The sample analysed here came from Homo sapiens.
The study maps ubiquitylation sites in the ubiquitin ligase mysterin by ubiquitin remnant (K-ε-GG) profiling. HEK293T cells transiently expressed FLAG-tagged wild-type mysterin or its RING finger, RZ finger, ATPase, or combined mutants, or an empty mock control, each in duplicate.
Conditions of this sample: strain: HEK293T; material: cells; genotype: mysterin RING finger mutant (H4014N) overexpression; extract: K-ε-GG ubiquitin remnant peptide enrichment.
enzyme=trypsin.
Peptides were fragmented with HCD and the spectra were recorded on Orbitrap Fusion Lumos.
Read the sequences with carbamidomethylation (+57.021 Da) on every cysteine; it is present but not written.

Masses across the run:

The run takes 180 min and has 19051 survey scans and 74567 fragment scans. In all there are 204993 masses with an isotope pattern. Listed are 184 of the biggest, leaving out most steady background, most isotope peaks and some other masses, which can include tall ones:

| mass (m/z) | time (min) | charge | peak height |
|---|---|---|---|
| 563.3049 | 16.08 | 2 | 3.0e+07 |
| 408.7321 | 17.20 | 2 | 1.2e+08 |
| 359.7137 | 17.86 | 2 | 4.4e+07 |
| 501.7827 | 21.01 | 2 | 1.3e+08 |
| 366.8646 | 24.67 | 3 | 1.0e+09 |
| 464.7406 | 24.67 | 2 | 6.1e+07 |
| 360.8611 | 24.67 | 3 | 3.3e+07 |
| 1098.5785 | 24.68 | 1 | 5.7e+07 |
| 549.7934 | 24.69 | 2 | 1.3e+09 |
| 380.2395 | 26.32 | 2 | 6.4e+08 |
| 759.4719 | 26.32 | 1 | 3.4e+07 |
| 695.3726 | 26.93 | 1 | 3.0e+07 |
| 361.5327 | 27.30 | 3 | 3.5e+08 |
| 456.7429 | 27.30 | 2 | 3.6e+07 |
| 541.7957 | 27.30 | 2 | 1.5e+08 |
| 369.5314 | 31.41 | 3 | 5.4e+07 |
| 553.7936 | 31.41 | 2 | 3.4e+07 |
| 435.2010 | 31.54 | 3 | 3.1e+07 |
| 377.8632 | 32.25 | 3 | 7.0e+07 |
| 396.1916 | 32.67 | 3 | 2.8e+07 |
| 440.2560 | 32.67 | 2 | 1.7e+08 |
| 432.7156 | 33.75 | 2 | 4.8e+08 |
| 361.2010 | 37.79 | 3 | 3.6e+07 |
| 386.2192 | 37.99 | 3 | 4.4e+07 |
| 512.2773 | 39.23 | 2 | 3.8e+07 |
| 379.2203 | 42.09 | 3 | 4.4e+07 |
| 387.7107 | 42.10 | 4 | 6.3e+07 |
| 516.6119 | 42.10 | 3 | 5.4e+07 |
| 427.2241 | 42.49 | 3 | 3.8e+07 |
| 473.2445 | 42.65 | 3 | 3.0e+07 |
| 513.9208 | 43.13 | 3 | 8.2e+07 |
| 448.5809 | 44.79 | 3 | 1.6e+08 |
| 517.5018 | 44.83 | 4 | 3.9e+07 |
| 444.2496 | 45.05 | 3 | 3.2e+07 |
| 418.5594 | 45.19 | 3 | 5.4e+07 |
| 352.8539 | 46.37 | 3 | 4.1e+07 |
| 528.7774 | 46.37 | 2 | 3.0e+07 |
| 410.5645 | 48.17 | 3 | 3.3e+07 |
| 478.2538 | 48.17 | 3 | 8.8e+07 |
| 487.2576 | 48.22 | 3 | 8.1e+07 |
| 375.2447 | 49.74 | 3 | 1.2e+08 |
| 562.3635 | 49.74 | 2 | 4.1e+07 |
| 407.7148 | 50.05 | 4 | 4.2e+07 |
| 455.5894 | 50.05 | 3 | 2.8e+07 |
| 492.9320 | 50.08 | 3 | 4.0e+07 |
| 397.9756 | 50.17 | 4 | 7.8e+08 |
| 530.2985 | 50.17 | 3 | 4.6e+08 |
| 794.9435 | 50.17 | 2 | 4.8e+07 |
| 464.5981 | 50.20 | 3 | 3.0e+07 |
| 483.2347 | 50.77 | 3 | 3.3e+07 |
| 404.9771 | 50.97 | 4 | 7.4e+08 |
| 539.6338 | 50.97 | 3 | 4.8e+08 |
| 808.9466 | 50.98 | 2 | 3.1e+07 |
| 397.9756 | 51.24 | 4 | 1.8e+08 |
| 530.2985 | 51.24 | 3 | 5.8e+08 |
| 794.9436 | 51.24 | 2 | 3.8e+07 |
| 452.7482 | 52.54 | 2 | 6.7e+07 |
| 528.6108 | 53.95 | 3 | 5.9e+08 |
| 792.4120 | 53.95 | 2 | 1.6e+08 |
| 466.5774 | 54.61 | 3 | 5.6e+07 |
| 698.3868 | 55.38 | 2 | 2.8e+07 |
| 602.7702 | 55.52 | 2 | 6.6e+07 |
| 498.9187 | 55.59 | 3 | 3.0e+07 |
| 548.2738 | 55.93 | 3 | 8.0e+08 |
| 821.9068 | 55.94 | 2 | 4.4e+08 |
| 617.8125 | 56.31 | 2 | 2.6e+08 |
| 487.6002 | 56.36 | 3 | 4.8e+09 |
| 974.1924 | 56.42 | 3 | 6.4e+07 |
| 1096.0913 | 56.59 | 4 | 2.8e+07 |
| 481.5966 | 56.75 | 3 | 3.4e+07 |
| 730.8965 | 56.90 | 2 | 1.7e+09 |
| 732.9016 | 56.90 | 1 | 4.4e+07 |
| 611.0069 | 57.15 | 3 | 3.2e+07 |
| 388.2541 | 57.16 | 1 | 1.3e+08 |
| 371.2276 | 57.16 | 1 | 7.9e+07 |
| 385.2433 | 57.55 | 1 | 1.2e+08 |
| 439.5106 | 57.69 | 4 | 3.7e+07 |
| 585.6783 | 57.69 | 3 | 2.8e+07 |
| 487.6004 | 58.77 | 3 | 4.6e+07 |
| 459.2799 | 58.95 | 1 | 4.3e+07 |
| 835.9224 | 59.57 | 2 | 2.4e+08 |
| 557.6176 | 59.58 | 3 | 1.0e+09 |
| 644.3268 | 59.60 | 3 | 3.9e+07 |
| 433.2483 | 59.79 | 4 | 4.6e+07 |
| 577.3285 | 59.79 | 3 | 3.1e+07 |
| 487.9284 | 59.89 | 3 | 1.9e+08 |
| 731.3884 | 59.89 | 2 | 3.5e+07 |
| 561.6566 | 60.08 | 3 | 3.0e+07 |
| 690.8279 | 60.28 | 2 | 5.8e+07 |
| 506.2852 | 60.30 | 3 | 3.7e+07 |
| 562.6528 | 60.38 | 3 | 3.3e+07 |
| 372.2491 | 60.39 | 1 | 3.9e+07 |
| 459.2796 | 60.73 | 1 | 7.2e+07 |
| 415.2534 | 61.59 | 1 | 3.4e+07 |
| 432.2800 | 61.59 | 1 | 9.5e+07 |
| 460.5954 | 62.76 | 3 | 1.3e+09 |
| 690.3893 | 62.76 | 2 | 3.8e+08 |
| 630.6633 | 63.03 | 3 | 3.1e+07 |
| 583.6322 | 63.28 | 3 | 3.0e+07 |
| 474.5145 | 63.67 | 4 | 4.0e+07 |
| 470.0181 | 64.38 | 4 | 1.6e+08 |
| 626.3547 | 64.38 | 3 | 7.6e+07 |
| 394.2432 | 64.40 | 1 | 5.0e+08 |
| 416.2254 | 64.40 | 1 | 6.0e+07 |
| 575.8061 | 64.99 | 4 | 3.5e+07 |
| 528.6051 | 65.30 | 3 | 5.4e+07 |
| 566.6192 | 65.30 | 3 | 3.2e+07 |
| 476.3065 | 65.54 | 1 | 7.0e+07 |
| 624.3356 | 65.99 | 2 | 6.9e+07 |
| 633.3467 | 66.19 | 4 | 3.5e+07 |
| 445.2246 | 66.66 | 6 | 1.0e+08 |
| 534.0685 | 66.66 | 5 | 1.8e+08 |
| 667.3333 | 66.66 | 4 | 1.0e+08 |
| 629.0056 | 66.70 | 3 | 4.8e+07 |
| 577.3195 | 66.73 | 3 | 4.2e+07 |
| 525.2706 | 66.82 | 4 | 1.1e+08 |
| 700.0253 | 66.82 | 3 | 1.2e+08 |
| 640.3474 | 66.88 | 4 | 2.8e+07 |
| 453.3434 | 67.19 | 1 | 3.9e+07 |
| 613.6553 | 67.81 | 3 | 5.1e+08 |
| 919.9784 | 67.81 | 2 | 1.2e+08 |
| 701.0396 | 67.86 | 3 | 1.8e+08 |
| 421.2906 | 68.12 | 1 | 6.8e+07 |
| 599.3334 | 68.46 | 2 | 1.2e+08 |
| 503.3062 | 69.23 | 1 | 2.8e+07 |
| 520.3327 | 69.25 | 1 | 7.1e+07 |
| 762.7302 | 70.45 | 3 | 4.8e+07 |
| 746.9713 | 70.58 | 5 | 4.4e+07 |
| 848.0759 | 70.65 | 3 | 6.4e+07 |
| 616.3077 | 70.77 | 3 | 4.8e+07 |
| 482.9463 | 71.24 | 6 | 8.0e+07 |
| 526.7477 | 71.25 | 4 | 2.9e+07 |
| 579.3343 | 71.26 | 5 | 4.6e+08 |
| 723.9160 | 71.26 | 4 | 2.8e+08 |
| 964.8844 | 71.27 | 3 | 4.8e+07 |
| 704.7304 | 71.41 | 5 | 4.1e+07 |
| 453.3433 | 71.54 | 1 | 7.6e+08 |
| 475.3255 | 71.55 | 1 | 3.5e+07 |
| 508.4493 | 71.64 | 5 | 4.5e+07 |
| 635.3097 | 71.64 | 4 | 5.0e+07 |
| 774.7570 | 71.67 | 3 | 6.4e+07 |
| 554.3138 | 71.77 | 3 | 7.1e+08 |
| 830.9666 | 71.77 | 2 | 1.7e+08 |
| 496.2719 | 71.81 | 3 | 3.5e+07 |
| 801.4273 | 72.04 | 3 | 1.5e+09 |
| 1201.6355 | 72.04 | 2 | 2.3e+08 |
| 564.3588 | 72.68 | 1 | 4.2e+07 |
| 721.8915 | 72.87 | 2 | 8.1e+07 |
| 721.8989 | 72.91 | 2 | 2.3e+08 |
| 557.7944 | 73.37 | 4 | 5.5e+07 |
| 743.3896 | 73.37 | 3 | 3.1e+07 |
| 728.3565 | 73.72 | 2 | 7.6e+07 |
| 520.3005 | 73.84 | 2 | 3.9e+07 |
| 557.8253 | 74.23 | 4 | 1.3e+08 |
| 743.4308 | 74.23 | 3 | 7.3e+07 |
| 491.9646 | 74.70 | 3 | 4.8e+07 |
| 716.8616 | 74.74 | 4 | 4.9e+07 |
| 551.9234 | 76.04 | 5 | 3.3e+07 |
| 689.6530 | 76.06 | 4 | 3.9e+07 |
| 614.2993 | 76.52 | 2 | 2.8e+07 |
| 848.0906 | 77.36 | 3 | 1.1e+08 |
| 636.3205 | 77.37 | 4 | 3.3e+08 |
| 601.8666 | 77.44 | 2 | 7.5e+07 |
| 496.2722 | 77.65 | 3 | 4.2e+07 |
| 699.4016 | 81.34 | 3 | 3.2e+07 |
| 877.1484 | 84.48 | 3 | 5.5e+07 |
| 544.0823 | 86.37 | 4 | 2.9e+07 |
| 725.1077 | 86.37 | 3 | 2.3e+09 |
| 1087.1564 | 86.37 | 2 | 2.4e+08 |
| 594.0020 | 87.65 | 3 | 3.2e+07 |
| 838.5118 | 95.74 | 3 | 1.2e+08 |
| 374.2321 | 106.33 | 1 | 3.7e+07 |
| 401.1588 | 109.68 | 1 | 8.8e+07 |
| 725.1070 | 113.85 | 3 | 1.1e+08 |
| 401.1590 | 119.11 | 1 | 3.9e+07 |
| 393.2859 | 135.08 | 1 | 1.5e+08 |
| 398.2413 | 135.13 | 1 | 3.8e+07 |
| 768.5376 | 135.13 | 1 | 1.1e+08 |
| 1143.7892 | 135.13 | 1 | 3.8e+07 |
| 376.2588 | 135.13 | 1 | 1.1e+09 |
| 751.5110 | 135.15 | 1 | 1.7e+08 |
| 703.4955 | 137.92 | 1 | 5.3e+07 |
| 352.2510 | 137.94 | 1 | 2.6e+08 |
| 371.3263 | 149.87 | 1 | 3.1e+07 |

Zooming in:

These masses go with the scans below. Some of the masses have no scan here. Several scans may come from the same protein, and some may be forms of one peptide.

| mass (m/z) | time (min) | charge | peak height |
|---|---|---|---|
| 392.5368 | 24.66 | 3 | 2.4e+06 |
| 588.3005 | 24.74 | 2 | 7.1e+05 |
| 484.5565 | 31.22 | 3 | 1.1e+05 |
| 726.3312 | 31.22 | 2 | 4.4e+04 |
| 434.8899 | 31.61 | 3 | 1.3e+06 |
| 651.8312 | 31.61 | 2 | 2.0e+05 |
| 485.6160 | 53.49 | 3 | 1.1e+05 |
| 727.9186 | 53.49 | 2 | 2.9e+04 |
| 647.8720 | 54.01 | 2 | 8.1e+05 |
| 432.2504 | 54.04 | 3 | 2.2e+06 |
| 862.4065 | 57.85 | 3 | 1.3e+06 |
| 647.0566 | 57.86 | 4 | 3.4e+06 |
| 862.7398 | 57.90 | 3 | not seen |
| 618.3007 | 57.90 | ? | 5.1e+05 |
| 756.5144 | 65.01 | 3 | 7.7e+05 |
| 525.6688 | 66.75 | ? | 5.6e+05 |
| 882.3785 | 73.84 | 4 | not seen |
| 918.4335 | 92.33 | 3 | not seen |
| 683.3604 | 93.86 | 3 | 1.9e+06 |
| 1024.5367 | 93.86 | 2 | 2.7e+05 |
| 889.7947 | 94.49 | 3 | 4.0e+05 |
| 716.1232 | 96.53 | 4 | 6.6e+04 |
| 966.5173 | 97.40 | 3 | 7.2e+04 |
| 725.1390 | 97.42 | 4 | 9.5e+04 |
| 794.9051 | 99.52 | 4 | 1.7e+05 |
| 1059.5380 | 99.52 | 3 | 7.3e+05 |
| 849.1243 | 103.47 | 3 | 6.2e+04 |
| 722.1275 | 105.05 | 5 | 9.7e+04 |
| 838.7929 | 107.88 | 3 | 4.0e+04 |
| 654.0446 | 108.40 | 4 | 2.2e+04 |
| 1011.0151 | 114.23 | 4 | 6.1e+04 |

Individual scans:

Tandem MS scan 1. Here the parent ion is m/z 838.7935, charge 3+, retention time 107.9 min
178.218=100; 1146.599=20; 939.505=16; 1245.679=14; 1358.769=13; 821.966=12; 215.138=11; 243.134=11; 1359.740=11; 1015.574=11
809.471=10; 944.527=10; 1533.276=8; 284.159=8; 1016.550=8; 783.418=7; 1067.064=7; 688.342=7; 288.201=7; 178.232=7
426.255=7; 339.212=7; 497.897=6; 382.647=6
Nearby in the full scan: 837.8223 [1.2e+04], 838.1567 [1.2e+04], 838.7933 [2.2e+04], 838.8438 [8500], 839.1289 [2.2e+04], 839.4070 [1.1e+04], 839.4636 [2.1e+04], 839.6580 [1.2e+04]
Leading candidate: ELLSTITDPSVIVMADWLK(gg)IR, probability 90%
Protein: Oxysterol-binding protein-related protein 8 (OSBPL8, Q9BZF1)
Assignments: [(288.201, "y2"), (944.527, "y6"), (1015.574, "y7"), (1146.599, "y8"), (1245.679, "y9"), (1358.769, "y10"), (243.134, "b2"), (215.138, "a2"), (284.159, "int(PSV)")]

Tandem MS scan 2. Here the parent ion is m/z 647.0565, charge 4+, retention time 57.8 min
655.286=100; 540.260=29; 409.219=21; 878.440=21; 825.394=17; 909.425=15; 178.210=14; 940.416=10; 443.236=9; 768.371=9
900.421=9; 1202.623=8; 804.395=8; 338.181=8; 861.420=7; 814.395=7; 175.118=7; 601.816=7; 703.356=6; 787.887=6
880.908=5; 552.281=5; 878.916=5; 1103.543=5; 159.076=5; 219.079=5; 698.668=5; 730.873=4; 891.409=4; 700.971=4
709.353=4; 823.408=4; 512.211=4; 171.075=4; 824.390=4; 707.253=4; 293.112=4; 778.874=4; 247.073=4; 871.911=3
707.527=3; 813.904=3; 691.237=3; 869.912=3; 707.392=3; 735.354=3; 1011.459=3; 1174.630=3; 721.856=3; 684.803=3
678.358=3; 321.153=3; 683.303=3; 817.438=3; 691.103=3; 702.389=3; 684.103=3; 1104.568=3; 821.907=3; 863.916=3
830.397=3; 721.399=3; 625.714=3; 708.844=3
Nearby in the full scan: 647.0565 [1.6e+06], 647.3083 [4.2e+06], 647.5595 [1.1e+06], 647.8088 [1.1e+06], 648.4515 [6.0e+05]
Leading candidate: GTGARPYTGK(gg)VGAEDADGIDMAYR, probability 99%
Protein: Alanine--tRNA ligase, cytoplasmic (AARS1, P49588)
Assignments: [(175.118, "y1"), (338.181, "y2"), (409.219, "y3"), (540.260, "y4"), (655.286, "y5"), (768.371, "y6"), (825.394, "y7"), (940.416, "y8"), (1011.459, "y9"), (891.409, "y16++"), (159.076, "b2"), (443.236, "b5"), (703.356, "b7"), (804.395, "b8"), (861.420, "b9"), (1103.543, "b10"), (552.281, "b10++"), (1202.623, "b11"), (601.816, "b11++"), (787.887, "b15++"), (823.408, "b16++"), (880.908, "b17++"), (909.425, "b18++"), (321.153, "y2-NH3"), (721.856, "b14-NH3++"), (778.874, "b15-H2O++"), (814.395, "b16-H2O++"), (871.911, "b17-H2O++"), (900.421, "b18-H2O++"), (1174.630, "a11"), (219.079, "int(DM-CO)"), (247.073, "int(DM)")]

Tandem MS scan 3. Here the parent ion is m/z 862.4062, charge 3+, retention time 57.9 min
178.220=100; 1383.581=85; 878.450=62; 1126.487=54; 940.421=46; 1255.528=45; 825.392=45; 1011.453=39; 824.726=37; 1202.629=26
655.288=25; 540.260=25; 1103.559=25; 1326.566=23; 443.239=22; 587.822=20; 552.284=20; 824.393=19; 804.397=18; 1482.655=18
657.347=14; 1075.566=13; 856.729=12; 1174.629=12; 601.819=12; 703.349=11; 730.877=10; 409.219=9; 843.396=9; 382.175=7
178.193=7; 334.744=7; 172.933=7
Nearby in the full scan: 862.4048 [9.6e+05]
The same neutral mass as scan 2, at another charge and at about the same time. The peaks in common include that scan's b11, b11++, y3, y4, y5, y7, y8 and y9.
Leading candidate: GTGARPYTGK(gg)VGAEDADGIDMAYR, probability 99%
Protein: Alanine--tRNA ligase, cytoplasmic (AARS1, P49588)
Assignments: [(409.219, "y3"), (540.260, "y4"), (655.288, "y5"), (825.392, "y7"), (940.421, "y8"), (1011.453, "y9"), (1126.487, "y10"), (1255.528, "y11"), (1326.566, "y12"), (1383.581, "y13"), (1482.655, "y14"), (843.396, "y23+++"), (443.239, "b5"), (703.349, "b7"), (804.397, "b8"), (1103.559, "b10"), (552.284, "b10++"), (1202.629, "b11"), (601.819, "b11++"), (1075.566, "a10"), (1174.629, "a11"), (856.729, "parent-NH3+++")]

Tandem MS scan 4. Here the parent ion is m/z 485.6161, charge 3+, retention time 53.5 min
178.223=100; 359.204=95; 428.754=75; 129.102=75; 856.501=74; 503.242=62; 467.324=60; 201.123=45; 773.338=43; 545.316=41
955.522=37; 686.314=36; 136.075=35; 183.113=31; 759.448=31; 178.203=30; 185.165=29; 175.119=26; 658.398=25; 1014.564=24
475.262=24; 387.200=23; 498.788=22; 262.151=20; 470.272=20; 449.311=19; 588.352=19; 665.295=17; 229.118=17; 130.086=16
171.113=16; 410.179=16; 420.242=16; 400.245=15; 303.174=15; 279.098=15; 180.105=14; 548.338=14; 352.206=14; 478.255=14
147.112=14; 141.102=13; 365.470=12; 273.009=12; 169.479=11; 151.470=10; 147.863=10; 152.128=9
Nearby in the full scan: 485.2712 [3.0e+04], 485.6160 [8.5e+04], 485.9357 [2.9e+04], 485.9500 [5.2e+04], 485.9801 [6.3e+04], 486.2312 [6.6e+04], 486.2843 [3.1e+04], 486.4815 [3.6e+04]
Leading candidate: EVVIGTPTLK(gg)QR, probability 99%
Protein: ATPase family gene 2 protein homolog B (AFG2B, Q9BVQ7)
Assignments: [(175.119, "y1"), (303.174, "y2"), (545.316, "y3"), (658.398, "y4"), (759.448, "y5"), (856.501, "y6"), (428.754, "y6++"), (1014.564, "y8"), (229.118, "b2"), (420.242, "y6-NH3++"), (470.272, "y7-H2O++"), (498.788, "y8-H2O++"), (201.123, "a2")]

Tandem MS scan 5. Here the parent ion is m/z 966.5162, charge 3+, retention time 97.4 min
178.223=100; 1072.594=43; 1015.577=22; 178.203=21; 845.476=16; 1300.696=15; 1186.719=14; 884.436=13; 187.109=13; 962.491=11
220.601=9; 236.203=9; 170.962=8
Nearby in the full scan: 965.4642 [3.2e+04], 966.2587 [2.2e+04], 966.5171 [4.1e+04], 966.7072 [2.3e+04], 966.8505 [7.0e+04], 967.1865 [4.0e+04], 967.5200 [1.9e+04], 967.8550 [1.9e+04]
Leading candidate: SVIGLMDIKPVDWEEIGGLEDVK(gg)LK, probability 55%; else another sequence or form, probability 45%
Protein: ATPase family gene 2 protein homolog B (AFG2B, Q9BVQ7), if the peptide is right
Assignments: [(845.476, "y6"), (1015.577, "y8"), (1072.594, "y9"), (187.109, "b2"), (962.491, "y16-NH3++")]

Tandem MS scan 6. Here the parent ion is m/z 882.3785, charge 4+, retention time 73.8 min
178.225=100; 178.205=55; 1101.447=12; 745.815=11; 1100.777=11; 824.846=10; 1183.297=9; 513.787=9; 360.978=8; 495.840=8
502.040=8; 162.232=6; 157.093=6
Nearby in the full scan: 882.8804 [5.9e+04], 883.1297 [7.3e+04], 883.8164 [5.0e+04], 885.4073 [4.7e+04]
Leading candidate: ILPGNMK(gg)DNFWEM(ox)GDTGPCGPCSEIHYDR, probability 30%; else ILPGNM(ox)K(gg)DNFWEMGDTGPCGPCSEIHYDR, probability 30%; else another sequence or form, probability 40%
Protein: Alanine--tRNA ligase, cytoplasmic (AARS1, P49588), if the peptide is right
Assignments for the first candidate: [(745.815, "y12++"), (824.846, "y14++"), (1100.777, "y27+++")]

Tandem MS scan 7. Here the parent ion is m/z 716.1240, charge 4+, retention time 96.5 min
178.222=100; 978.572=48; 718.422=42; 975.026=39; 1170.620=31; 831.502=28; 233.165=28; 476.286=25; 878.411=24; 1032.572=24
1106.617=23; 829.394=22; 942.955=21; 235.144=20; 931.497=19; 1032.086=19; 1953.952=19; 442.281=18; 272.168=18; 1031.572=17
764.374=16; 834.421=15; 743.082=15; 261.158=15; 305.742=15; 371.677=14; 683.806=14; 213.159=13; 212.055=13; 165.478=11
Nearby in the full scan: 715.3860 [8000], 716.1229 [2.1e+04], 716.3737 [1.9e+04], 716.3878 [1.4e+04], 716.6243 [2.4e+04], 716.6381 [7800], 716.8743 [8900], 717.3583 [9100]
Leading candidate: KDPDMVKDIINEEEVQFLK(gg)TLSR, probability 90%
Protein: Alanine--tRNA ligase, cytoplasmic (AARS1, P49588)
Assignments: [(476.286, "y4"), (718.422, "y5"), (831.502, "y6"), (978.572, "y7"), (1106.617, "y8"), (764.374, "b13++"), (878.411, "b15++")]

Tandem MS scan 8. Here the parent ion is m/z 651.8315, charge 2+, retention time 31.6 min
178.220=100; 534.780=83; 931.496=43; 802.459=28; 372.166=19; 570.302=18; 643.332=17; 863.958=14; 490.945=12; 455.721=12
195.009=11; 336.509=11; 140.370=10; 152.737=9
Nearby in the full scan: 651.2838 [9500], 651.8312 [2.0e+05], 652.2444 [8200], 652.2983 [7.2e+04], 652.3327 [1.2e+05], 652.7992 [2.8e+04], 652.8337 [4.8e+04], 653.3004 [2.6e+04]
Leading candidate: YAHEK(gg)LNASR, probability 90%
Protein: Alanine--tRNA ligase, cytoplasmic (AARS1, P49588)
Assignments: [(802.459, "y6"), (931.496, "y7"), (534.780, "y8++"), (570.302, "y9++"), (372.166, "b3")]

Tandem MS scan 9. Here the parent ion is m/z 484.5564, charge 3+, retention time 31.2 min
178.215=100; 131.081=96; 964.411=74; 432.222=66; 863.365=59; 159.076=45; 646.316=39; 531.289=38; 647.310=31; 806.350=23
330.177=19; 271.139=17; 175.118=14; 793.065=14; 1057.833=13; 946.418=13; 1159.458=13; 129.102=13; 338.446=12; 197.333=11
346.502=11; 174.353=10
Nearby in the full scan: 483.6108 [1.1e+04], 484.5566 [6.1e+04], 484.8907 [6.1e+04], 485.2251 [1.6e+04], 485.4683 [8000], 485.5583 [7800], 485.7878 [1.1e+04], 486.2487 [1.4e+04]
Leading candidate: SASK(gg)TGCDVQER, probability 99%
Protein: ATPase family gene 2 protein homolog B (AFG2B, Q9BVQ7)
Assignments: [(175.118, "y1"), (432.222, "y3"), (531.289, "y4"), (863.365, "y7"), (964.411, "y8"), (159.076, "b2"), (646.316, "b6"), (806.350, "b7"), (946.418, "y8-H2O"), (131.081, "a2"), (330.177, "int(SK(gg))")]

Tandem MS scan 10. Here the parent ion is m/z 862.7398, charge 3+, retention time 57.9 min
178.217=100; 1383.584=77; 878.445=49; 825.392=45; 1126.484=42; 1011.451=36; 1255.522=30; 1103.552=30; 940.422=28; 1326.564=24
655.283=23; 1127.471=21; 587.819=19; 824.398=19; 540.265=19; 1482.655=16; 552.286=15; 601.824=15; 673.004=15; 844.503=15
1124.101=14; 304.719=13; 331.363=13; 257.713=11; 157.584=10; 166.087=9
Leading candidate: GTGARPYTGK(gg)VGAEDADGIDMAYR isolated at M+1, probability 90%
Protein: Alanine--tRNA ligase, cytoplasmic (AARS1, P49588)
Assignments: [(540.265, "y4"), (655.283, "y5"), (825.392, "y7"), (940.422, "y8"), (1011.451, "y9"), (1126.484, "y10"), (1255.522, "y11"), (1326.564, "y12"), (1383.584, "y13"), (1482.655, "y14"), (1103.552, "b10"), (552.286, "b10++"), (601.824, "b11++")]

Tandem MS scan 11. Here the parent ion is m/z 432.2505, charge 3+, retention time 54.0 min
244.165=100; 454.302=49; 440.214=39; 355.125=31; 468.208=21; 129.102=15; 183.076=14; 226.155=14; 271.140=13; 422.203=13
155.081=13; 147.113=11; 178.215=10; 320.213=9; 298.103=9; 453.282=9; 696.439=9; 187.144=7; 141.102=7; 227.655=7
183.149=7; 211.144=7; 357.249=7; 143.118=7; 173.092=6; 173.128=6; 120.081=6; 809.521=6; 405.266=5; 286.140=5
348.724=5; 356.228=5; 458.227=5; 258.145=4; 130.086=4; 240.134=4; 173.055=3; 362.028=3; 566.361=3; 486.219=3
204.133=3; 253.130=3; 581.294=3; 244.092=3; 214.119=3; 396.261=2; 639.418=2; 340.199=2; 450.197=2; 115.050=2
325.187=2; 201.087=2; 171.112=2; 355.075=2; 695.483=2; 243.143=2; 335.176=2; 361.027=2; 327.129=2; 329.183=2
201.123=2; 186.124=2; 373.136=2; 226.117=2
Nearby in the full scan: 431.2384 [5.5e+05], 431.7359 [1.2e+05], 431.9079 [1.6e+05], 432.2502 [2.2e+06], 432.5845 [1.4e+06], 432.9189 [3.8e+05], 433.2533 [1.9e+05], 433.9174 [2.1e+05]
Leading candidate: EADGILK(gg)PLPK, probability 99%
Protein: Alanine--tRNA ligase, cytoplasmic (AARS1, P49588)
Assignments: [(147.113, "y1"), (244.165, "y2"), (357.249, "y3"), (454.302, "y4"), (227.655, "y4++"), (696.439, "y5"), (348.724, "y5++"), (809.521, "y6"), (405.266, "y6++"), (201.087, "b2"), (373.136, "b4"), (486.219, "b5"), (129.102, "y1-H2O"), (130.086, "y1-NH3"), (226.155, "y2-H2O"), (183.076, "b2-H2O"), (298.103, "b3-H2O"), (355.125, "b4-H2O"), (468.208, "b5-H2O"), (581.294, "b6-H2O"), (173.092, "a2"), (458.227, "a5"), (143.118, "int(GI-CO)"), (171.112, "int(GI)"), (173.055, "int(DG)"), (183.149, "int(PL-CO)"), (211.144, "int(PL)"), (244.092, "int(ADG)"), (286.140, "int(DGI)"), (340.199, "int(K(gg)P)"), (356.228, "int(LK(gg))"), (453.282, "int(LK(gg)P)")]

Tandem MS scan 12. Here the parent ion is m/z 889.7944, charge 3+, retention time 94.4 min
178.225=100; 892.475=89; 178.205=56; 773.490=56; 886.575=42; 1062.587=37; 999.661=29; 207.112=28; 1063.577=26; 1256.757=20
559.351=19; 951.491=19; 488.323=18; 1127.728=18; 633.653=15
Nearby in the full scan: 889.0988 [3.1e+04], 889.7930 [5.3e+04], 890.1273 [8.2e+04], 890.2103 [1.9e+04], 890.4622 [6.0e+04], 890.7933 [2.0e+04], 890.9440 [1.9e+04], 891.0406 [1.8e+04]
Leading candidate: SFDGFSSAQK(gg)NQEQLLTLASILR, probability 90%
Protein: Heme-binding protein 2 (HEBP2, Q9Y5Z4)
Assignments: [(488.323, "y4"), (559.351, "y5"), (773.490, "y7"), (886.575, "y8"), (999.661, "y9"), (1127.728, "y10"), (1256.757, "y11"), (207.112, "a2")]

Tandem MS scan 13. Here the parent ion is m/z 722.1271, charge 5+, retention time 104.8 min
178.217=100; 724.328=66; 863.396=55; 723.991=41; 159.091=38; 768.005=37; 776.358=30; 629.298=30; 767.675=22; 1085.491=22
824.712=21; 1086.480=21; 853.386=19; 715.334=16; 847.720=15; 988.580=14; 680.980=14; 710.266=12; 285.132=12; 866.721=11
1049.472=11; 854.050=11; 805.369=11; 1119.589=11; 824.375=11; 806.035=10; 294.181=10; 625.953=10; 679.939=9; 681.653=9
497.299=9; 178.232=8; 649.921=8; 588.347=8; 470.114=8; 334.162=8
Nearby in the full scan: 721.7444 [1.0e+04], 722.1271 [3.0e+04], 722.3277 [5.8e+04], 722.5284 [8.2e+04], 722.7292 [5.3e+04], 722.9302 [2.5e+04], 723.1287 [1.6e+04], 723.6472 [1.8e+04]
Leading candidate: HNDLDDVGKDVYHHTFFEMLGSWSFGDYFK, probability 90%
Protein: Alanine--tRNA ligase, cytoplasmic (AARS1, P49588)
Assignments: [(294.181, "y2"), (629.298, "y5"), (776.358, "y6"), (863.396, "y7"), (1049.472, "y8"), (710.266, "b6"), (680.980, "b17+++"), (1085.491, "b18++"), (723.991, "b18+++"), (767.675, "b19+++"), (805.369, "b20+++"), (824.375, "b21+++"), (853.386, "b22+++"), (159.091, "imm W"), (724.328, "b18+++ M+1"), (768.005, "b19+++ M+1"), (824.712, "b21+++ M+1")]

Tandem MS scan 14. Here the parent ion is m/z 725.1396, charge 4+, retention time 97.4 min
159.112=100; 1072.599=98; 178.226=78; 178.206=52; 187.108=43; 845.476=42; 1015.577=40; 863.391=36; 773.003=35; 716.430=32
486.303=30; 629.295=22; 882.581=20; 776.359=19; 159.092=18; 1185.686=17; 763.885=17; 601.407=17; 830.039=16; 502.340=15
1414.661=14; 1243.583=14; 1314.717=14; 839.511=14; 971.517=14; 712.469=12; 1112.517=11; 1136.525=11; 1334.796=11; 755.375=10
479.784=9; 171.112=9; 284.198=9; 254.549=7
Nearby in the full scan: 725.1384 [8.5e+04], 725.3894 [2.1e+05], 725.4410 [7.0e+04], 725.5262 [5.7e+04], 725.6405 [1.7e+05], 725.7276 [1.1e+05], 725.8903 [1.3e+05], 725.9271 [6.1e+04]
Leading candidate: SVIGLMDIKPVDWEEIGGLEDVK(gg)LK, probability 90%
Protein: ATPase family gene 2 protein homolog B (AFG2B, Q9BVQ7)
Assignments: [(502.340, "y3"), (601.407, "y4"), (716.430, "y5"), (845.476, "y6"), (479.784, "y7++"), (1015.577, "y8"), (1072.599, "y9"), (1185.686, "y10"), (1314.717, "y11"), (187.108, "b2"), (159.112, "a2"), (171.112, "int(IG)"), (284.198, "int(IGL)"), (159.092, "imm W")]

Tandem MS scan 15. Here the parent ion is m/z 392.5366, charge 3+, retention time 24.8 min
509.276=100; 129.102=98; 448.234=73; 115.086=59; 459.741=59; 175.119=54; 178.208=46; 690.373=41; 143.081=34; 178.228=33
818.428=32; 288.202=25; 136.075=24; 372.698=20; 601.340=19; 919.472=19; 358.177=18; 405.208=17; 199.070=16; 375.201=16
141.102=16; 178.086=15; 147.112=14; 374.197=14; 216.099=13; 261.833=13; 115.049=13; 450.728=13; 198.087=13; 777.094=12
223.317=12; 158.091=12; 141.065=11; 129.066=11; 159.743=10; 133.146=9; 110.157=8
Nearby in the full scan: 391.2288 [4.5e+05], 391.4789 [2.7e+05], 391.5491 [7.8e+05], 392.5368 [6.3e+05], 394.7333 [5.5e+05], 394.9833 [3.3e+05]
Leading candidate: AANTQK(gg)CIR, probability 99%
Protein: Alanine--tRNA ligase, cytoplasmic (AARS1, P49588)
Assignments: [(175.119, "y1"), (288.202, "y2"), (448.234, "y3"), (690.373, "y4"), (818.428, "y5"), (919.472, "y6"), (143.081, "b2"), (358.177, "b4"), (158.091, "y1-NH3"), (115.086, "a2")]

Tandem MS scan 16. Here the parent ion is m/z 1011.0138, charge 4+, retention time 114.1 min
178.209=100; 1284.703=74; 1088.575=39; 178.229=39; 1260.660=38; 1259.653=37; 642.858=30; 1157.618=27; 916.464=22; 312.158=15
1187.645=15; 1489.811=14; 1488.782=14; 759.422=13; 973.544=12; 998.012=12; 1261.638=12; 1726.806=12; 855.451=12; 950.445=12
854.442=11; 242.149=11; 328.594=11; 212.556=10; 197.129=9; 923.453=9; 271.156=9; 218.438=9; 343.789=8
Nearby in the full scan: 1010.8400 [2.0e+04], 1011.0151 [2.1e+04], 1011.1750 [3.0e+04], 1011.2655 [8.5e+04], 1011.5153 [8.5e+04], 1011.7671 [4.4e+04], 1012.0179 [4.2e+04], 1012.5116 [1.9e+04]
Leading candidate: IQSLGDSK(gg)TIPGDTAWLLYDTYGFPVDLTGLIAEEK, probability 60%; else another sequence or form, probability 40%
Protein: Alanine--tRNA ligase, cytoplasmic (AARS1, P49588), if the peptide is right
Assignments: [(759.422, "y7"), (973.544, "y9"), (1088.575, "y10"), (1187.645, "y11"), (1284.703, "y12"), (642.858, "y12++"), (1488.782, "y14"), (242.149, "b2"), (1157.618, "b10"), (312.158, "b3-NH3")]

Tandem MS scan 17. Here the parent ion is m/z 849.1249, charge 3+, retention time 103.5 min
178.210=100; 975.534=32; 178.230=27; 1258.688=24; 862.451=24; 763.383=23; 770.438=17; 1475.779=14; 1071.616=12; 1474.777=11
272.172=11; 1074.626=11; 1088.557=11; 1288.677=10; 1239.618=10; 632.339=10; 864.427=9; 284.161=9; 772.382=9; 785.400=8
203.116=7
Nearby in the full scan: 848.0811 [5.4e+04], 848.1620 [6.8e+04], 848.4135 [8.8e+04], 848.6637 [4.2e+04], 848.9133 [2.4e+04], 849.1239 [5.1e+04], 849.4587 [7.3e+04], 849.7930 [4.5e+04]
Leading candidate: ATK(gg)ELLSTITDPSVIVMADWLK, probability 90%
Protein: Oxysterol-binding protein-related protein 8 (OSBPL8, Q9BZF1)
Assignments: [(632.339, "y5"), (763.383, "y6"), (862.451, "y7"), (975.534, "y8"), (1258.688, "y11"), (1474.777, "y13"), (770.438, "b6"), (1071.616, "b9"), (284.161, "int(PSV)"), (1475.779, "y13 M+1")]

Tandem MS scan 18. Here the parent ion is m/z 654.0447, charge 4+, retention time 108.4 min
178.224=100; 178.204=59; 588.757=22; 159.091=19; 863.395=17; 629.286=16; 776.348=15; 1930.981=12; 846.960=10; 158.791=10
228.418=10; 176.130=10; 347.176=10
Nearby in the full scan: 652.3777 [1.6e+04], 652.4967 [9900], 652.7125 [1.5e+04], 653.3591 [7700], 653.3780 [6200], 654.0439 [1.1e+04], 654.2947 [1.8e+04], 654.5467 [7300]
Compared with scan 13, this peptide measures about 993.45 Da lighter. Shared peaks include that scan's y5, y6 and y7. Moved by the same mass, divided by the ion's charge: scan 13's b18++ to 588.757 (b9++ here).
Leading candidate: DVYHHTFFEMLGSWSFGDYFK, probability 60%; else another sequence or form, probability 40%
Protein: Alanine--tRNA ligase, cytoplasmic (AARS1, P49588), if the peptide is right
Assignments: [(629.286, "y5"), (776.348, "y6"), (863.395, "y7"), (588.757, "b9++"), (159.091, "imm W")]

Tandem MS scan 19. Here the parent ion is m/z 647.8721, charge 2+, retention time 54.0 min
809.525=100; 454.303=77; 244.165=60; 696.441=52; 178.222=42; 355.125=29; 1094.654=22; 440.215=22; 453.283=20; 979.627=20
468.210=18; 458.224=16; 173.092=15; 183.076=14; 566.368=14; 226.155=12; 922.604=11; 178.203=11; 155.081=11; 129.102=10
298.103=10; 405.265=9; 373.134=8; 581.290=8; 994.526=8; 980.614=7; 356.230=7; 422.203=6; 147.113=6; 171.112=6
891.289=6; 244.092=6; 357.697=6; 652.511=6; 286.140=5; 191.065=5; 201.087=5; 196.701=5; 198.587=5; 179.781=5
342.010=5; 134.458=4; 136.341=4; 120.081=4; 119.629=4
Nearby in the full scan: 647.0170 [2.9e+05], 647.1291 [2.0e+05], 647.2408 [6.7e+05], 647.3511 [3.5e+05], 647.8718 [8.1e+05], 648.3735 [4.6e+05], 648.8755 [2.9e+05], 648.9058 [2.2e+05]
Same neutral mass as scan 11, in a different charge state and at about the same time. Shared peaks include scan 11's b2, b4, y1, y2, y4, y5, y6 and y6++.
Leading candidate: EADGILK(gg)PLPK, probability 99%
Protein: Alanine--tRNA ligase, cytoplasmic (AARS1, P49588)
Assignments: [(147.113, "y1"), (244.165, "y2"), (454.303, "y4"), (696.441, "y5"), (809.525, "y6"), (405.265, "y6++"), (922.604, "y7"), (979.627, "y8"), (1094.654, "y9"), (201.087, "b2"), (373.134, "b4"), (129.102, "y1-H2O"), (226.155, "y2-H2O"), (183.076, "b2-H2O"), (298.103, "b3-H2O"), (355.125, "b4-H2O"), (468.210, "b5-H2O"), (581.290, "b6-H2O"), (173.092, "a2"), (171.112, "int(GI)"), (244.092, "int(ADG)"), (286.140, "int(DGI)"), (356.230, "int(LK(gg))"), (453.283, "int(LK(gg)P)"), (566.368, "int(ILK(gg)P)")]

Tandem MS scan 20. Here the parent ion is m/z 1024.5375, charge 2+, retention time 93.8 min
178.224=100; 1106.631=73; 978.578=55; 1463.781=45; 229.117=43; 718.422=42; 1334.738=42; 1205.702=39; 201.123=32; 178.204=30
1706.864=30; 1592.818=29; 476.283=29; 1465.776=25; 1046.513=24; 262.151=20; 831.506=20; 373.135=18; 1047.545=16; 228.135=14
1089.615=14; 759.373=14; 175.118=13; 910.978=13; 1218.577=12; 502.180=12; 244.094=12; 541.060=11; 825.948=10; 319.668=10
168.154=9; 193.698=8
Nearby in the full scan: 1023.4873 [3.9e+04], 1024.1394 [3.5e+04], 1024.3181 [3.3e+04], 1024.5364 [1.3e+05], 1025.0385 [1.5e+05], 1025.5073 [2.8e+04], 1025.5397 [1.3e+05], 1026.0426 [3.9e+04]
Against scan 7, this peptide measures about 813.41 Da lighter. Recurring here: that scan's y4, y5, y6, y7 and y8.
Leading candidate: DIINEEEVQFLK(gg)TLSR, probability 99%
Protein: Alanine--tRNA ligase, cytoplasmic (AARS1, P49588)
Assignments: [(175.118, "y1"), (262.151, "y2"), (476.283, "y4"), (718.422, "y5"), (831.506, "y6"), (978.578, "y7"), (1106.631, "y8"), (1205.702, "y9"), (1334.738, "y10"), (1463.781, "y11"), (1592.818, "y12"), (1706.864, "y13"), (229.117, "b2"), (1089.615, "y8-NH3"), (201.123, "a2"), (228.135, "int(IN)"), (244.094, "int(NE)"), (373.135, "int(NEE)"), (502.180, "int(NEEE)")]

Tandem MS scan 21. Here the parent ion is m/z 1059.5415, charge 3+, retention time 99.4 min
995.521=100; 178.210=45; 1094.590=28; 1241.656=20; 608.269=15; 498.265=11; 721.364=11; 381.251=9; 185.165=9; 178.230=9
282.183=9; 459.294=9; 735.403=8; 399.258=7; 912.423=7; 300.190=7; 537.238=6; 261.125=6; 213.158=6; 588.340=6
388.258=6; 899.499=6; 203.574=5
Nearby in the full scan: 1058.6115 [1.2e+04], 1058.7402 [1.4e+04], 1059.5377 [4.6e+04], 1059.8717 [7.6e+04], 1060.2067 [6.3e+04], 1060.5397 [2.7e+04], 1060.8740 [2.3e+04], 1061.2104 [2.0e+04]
Leading candidate: LVSVLQNK(gg)MSNYDTDLFVPYFEAIQK, probability 90%
Protein: Alanine--tRNA ligase, cytoplasmic (AARS1, P49588)
Assignments: [(388.258, "y3"), (459.294, "y4"), (588.340, "y5"), (735.403, "y6"), (995.521, "y8"), (498.265, "y8++"), (1094.590, "y9"), (1241.656, "y10"), (213.158, "b2"), (300.190, "b3"), (399.258, "b4"), (282.183, "b3-H2O"), (381.251, "b4-H2O"), (185.165, "a2"), (261.125, "int(PY)"), (537.238, "int(PYFE)"), (608.269, "int(PYFEA)")]

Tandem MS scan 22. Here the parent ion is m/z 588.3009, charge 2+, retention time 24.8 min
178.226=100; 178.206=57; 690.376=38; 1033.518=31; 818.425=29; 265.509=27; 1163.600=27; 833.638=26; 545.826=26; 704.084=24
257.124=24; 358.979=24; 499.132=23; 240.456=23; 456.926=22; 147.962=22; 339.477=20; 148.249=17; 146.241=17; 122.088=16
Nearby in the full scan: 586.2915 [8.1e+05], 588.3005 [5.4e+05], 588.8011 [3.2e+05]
Leading candidate: AANTQK(gg)CIR, probability 99%
Protein: Alanine--tRNA ligase, cytoplasmic (AARS1, P49588)
Assignments: [(690.376, "y4"), (818.425, "y5"), (1033.518, "y7"), (257.124, "b3")]

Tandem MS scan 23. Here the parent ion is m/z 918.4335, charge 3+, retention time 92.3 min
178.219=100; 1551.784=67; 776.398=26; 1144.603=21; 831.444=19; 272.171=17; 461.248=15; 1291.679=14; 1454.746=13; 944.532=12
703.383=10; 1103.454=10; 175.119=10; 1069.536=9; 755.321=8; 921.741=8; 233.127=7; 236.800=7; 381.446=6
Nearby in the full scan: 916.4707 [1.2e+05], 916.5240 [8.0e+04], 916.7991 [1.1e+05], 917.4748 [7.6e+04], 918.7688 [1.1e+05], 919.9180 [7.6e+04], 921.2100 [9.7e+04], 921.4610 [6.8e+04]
Leading candidate: M(ox)SNYDTDLFVPYFEAIQK(gg)GTGAR, probability 90%
Protein: Alanine--tRNA ligase, cytoplasmic (AARS1, P49588)
Assignments: [(175.119, "y1"), (461.248, "y5"), (703.383, "y6"), (831.444, "y7"), (944.532, "y8"), (1144.603, "y10"), (1291.679, "y11"), (1454.746, "y12"), (1551.784, "y13"), (776.398, "y13++"), (1103.454, "b9")]

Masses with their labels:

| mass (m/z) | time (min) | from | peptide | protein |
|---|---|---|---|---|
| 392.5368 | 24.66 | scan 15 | AANTQK(gg)CIR | AARS1 |
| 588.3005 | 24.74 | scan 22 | AANTQK(gg)CIR | AARS1 |
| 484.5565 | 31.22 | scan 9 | SASK(gg)TGCDVQER | AFG2B |
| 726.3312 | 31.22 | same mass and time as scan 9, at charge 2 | SASK(gg)TGCDVQER | AFG2B |
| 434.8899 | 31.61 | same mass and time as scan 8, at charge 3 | YAHEK(gg)LNASR | AARS1 |
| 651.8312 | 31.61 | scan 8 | YAHEK(gg)LNASR | AARS1 |
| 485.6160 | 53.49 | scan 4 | EVVIGTPTLK(gg)QR | AFG2B |
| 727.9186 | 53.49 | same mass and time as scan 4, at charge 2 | EVVIGTPTLK(gg)QR | AFG2B |
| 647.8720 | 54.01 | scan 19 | EADGILK(gg)PLPK | AARS1 |
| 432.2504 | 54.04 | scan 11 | EADGILK(gg)PLPK | AARS1 |
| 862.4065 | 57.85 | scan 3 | GTGARPYTGK(gg)VGAEDADGIDMAYR | AARS1 |
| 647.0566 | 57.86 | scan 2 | GTGARPYTGK(gg)VGAEDADGIDMAYR | AARS1 |
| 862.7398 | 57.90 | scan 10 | GTGARPYTGK(gg)VGAEDADGIDMAYR isolated at M+1 | AARS1 |
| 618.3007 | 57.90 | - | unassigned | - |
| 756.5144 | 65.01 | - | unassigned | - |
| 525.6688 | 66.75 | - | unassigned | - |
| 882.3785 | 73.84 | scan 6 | ILPGNMK(gg)DNFWEM(ox)GDTGPCGPCSEIHYDR (only a guess) | AARS1, if the peptide is right |
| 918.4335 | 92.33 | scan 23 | M(ox)SNYDTDLFVPYFEAIQK(gg)GTGAR | AARS1 |
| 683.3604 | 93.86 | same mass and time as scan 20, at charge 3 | DIINEEEVQFLK(gg)TLSR | AARS1 |
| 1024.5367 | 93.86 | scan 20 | DIINEEEVQFLK(gg)TLSR | AARS1 |
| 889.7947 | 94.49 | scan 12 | SFDGFSSAQK(gg)NQEQLLTLASILR | HEBP2 |
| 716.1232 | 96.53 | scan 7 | KDPDMVKDIINEEEVQFLK(gg)TLSR | AARS1 |
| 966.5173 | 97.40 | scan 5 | SVIGLMDIKPVDWEEIGGLEDVK(gg)LK (uncertain) | AFG2B, if the peptide is right |
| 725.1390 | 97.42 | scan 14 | SVIGLMDIKPVDWEEIGGLEDVK(gg)LK | AFG2B |
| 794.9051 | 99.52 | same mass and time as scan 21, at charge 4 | LVSVLQNK(gg)MSNYDTDLFVPYFEAIQK | AARS1 |
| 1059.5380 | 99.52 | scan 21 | LVSVLQNK(gg)MSNYDTDLFVPYFEAIQK | AARS1 |
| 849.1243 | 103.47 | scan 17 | ATK(gg)ELLSTITDPSVIVMADWLK | OSBPL8 |
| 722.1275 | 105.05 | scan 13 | HNDLDDVGKDVYHHTFFEMLGSWSFGDYFK | AARS1 |
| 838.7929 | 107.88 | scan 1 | ELLSTITDPSVIVMADWLK(gg)IR | OSBPL8 |
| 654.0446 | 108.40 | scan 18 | DVYHHTFFEMLGSWSFGDYFK (uncertain) | AARS1, if the peptide is right |
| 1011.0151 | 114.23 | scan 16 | IQSLGDSK(gg)TIPGDTAWLLYDTYGFPVDLTGLIAEEK (uncertain) | AARS1, if the peptide is right |

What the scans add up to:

- Scans 1 and 17: 2 peptides of Oxysterol-binding protein-related protein 8 (OSBPL8, Q9BZF1). These scans cover residues 135-158 of its 889 residues.
- Scans 2, 3, 7, 8, 10, 11, 13, 15, 19, 20, 21, 22 and 23: 9 peptides of Alanine--tRNA ligase, cytoplasmic (AARS1, P49588). These scans cover residues 69-77, 82-111, 225-235, 247-296, 334-343 and 366-388 of its 968 residues. Scans 6, 16 and 18 may belong here too.
- Scans 4, 9 and 14: 3 peptides of ATPase family gene 2 protein homolog B (AFG2B, Q9BVQ7). These scans cover residues 363-374, 451-475 and 574-585 of its 753 residues. Scan 5 may belong here too.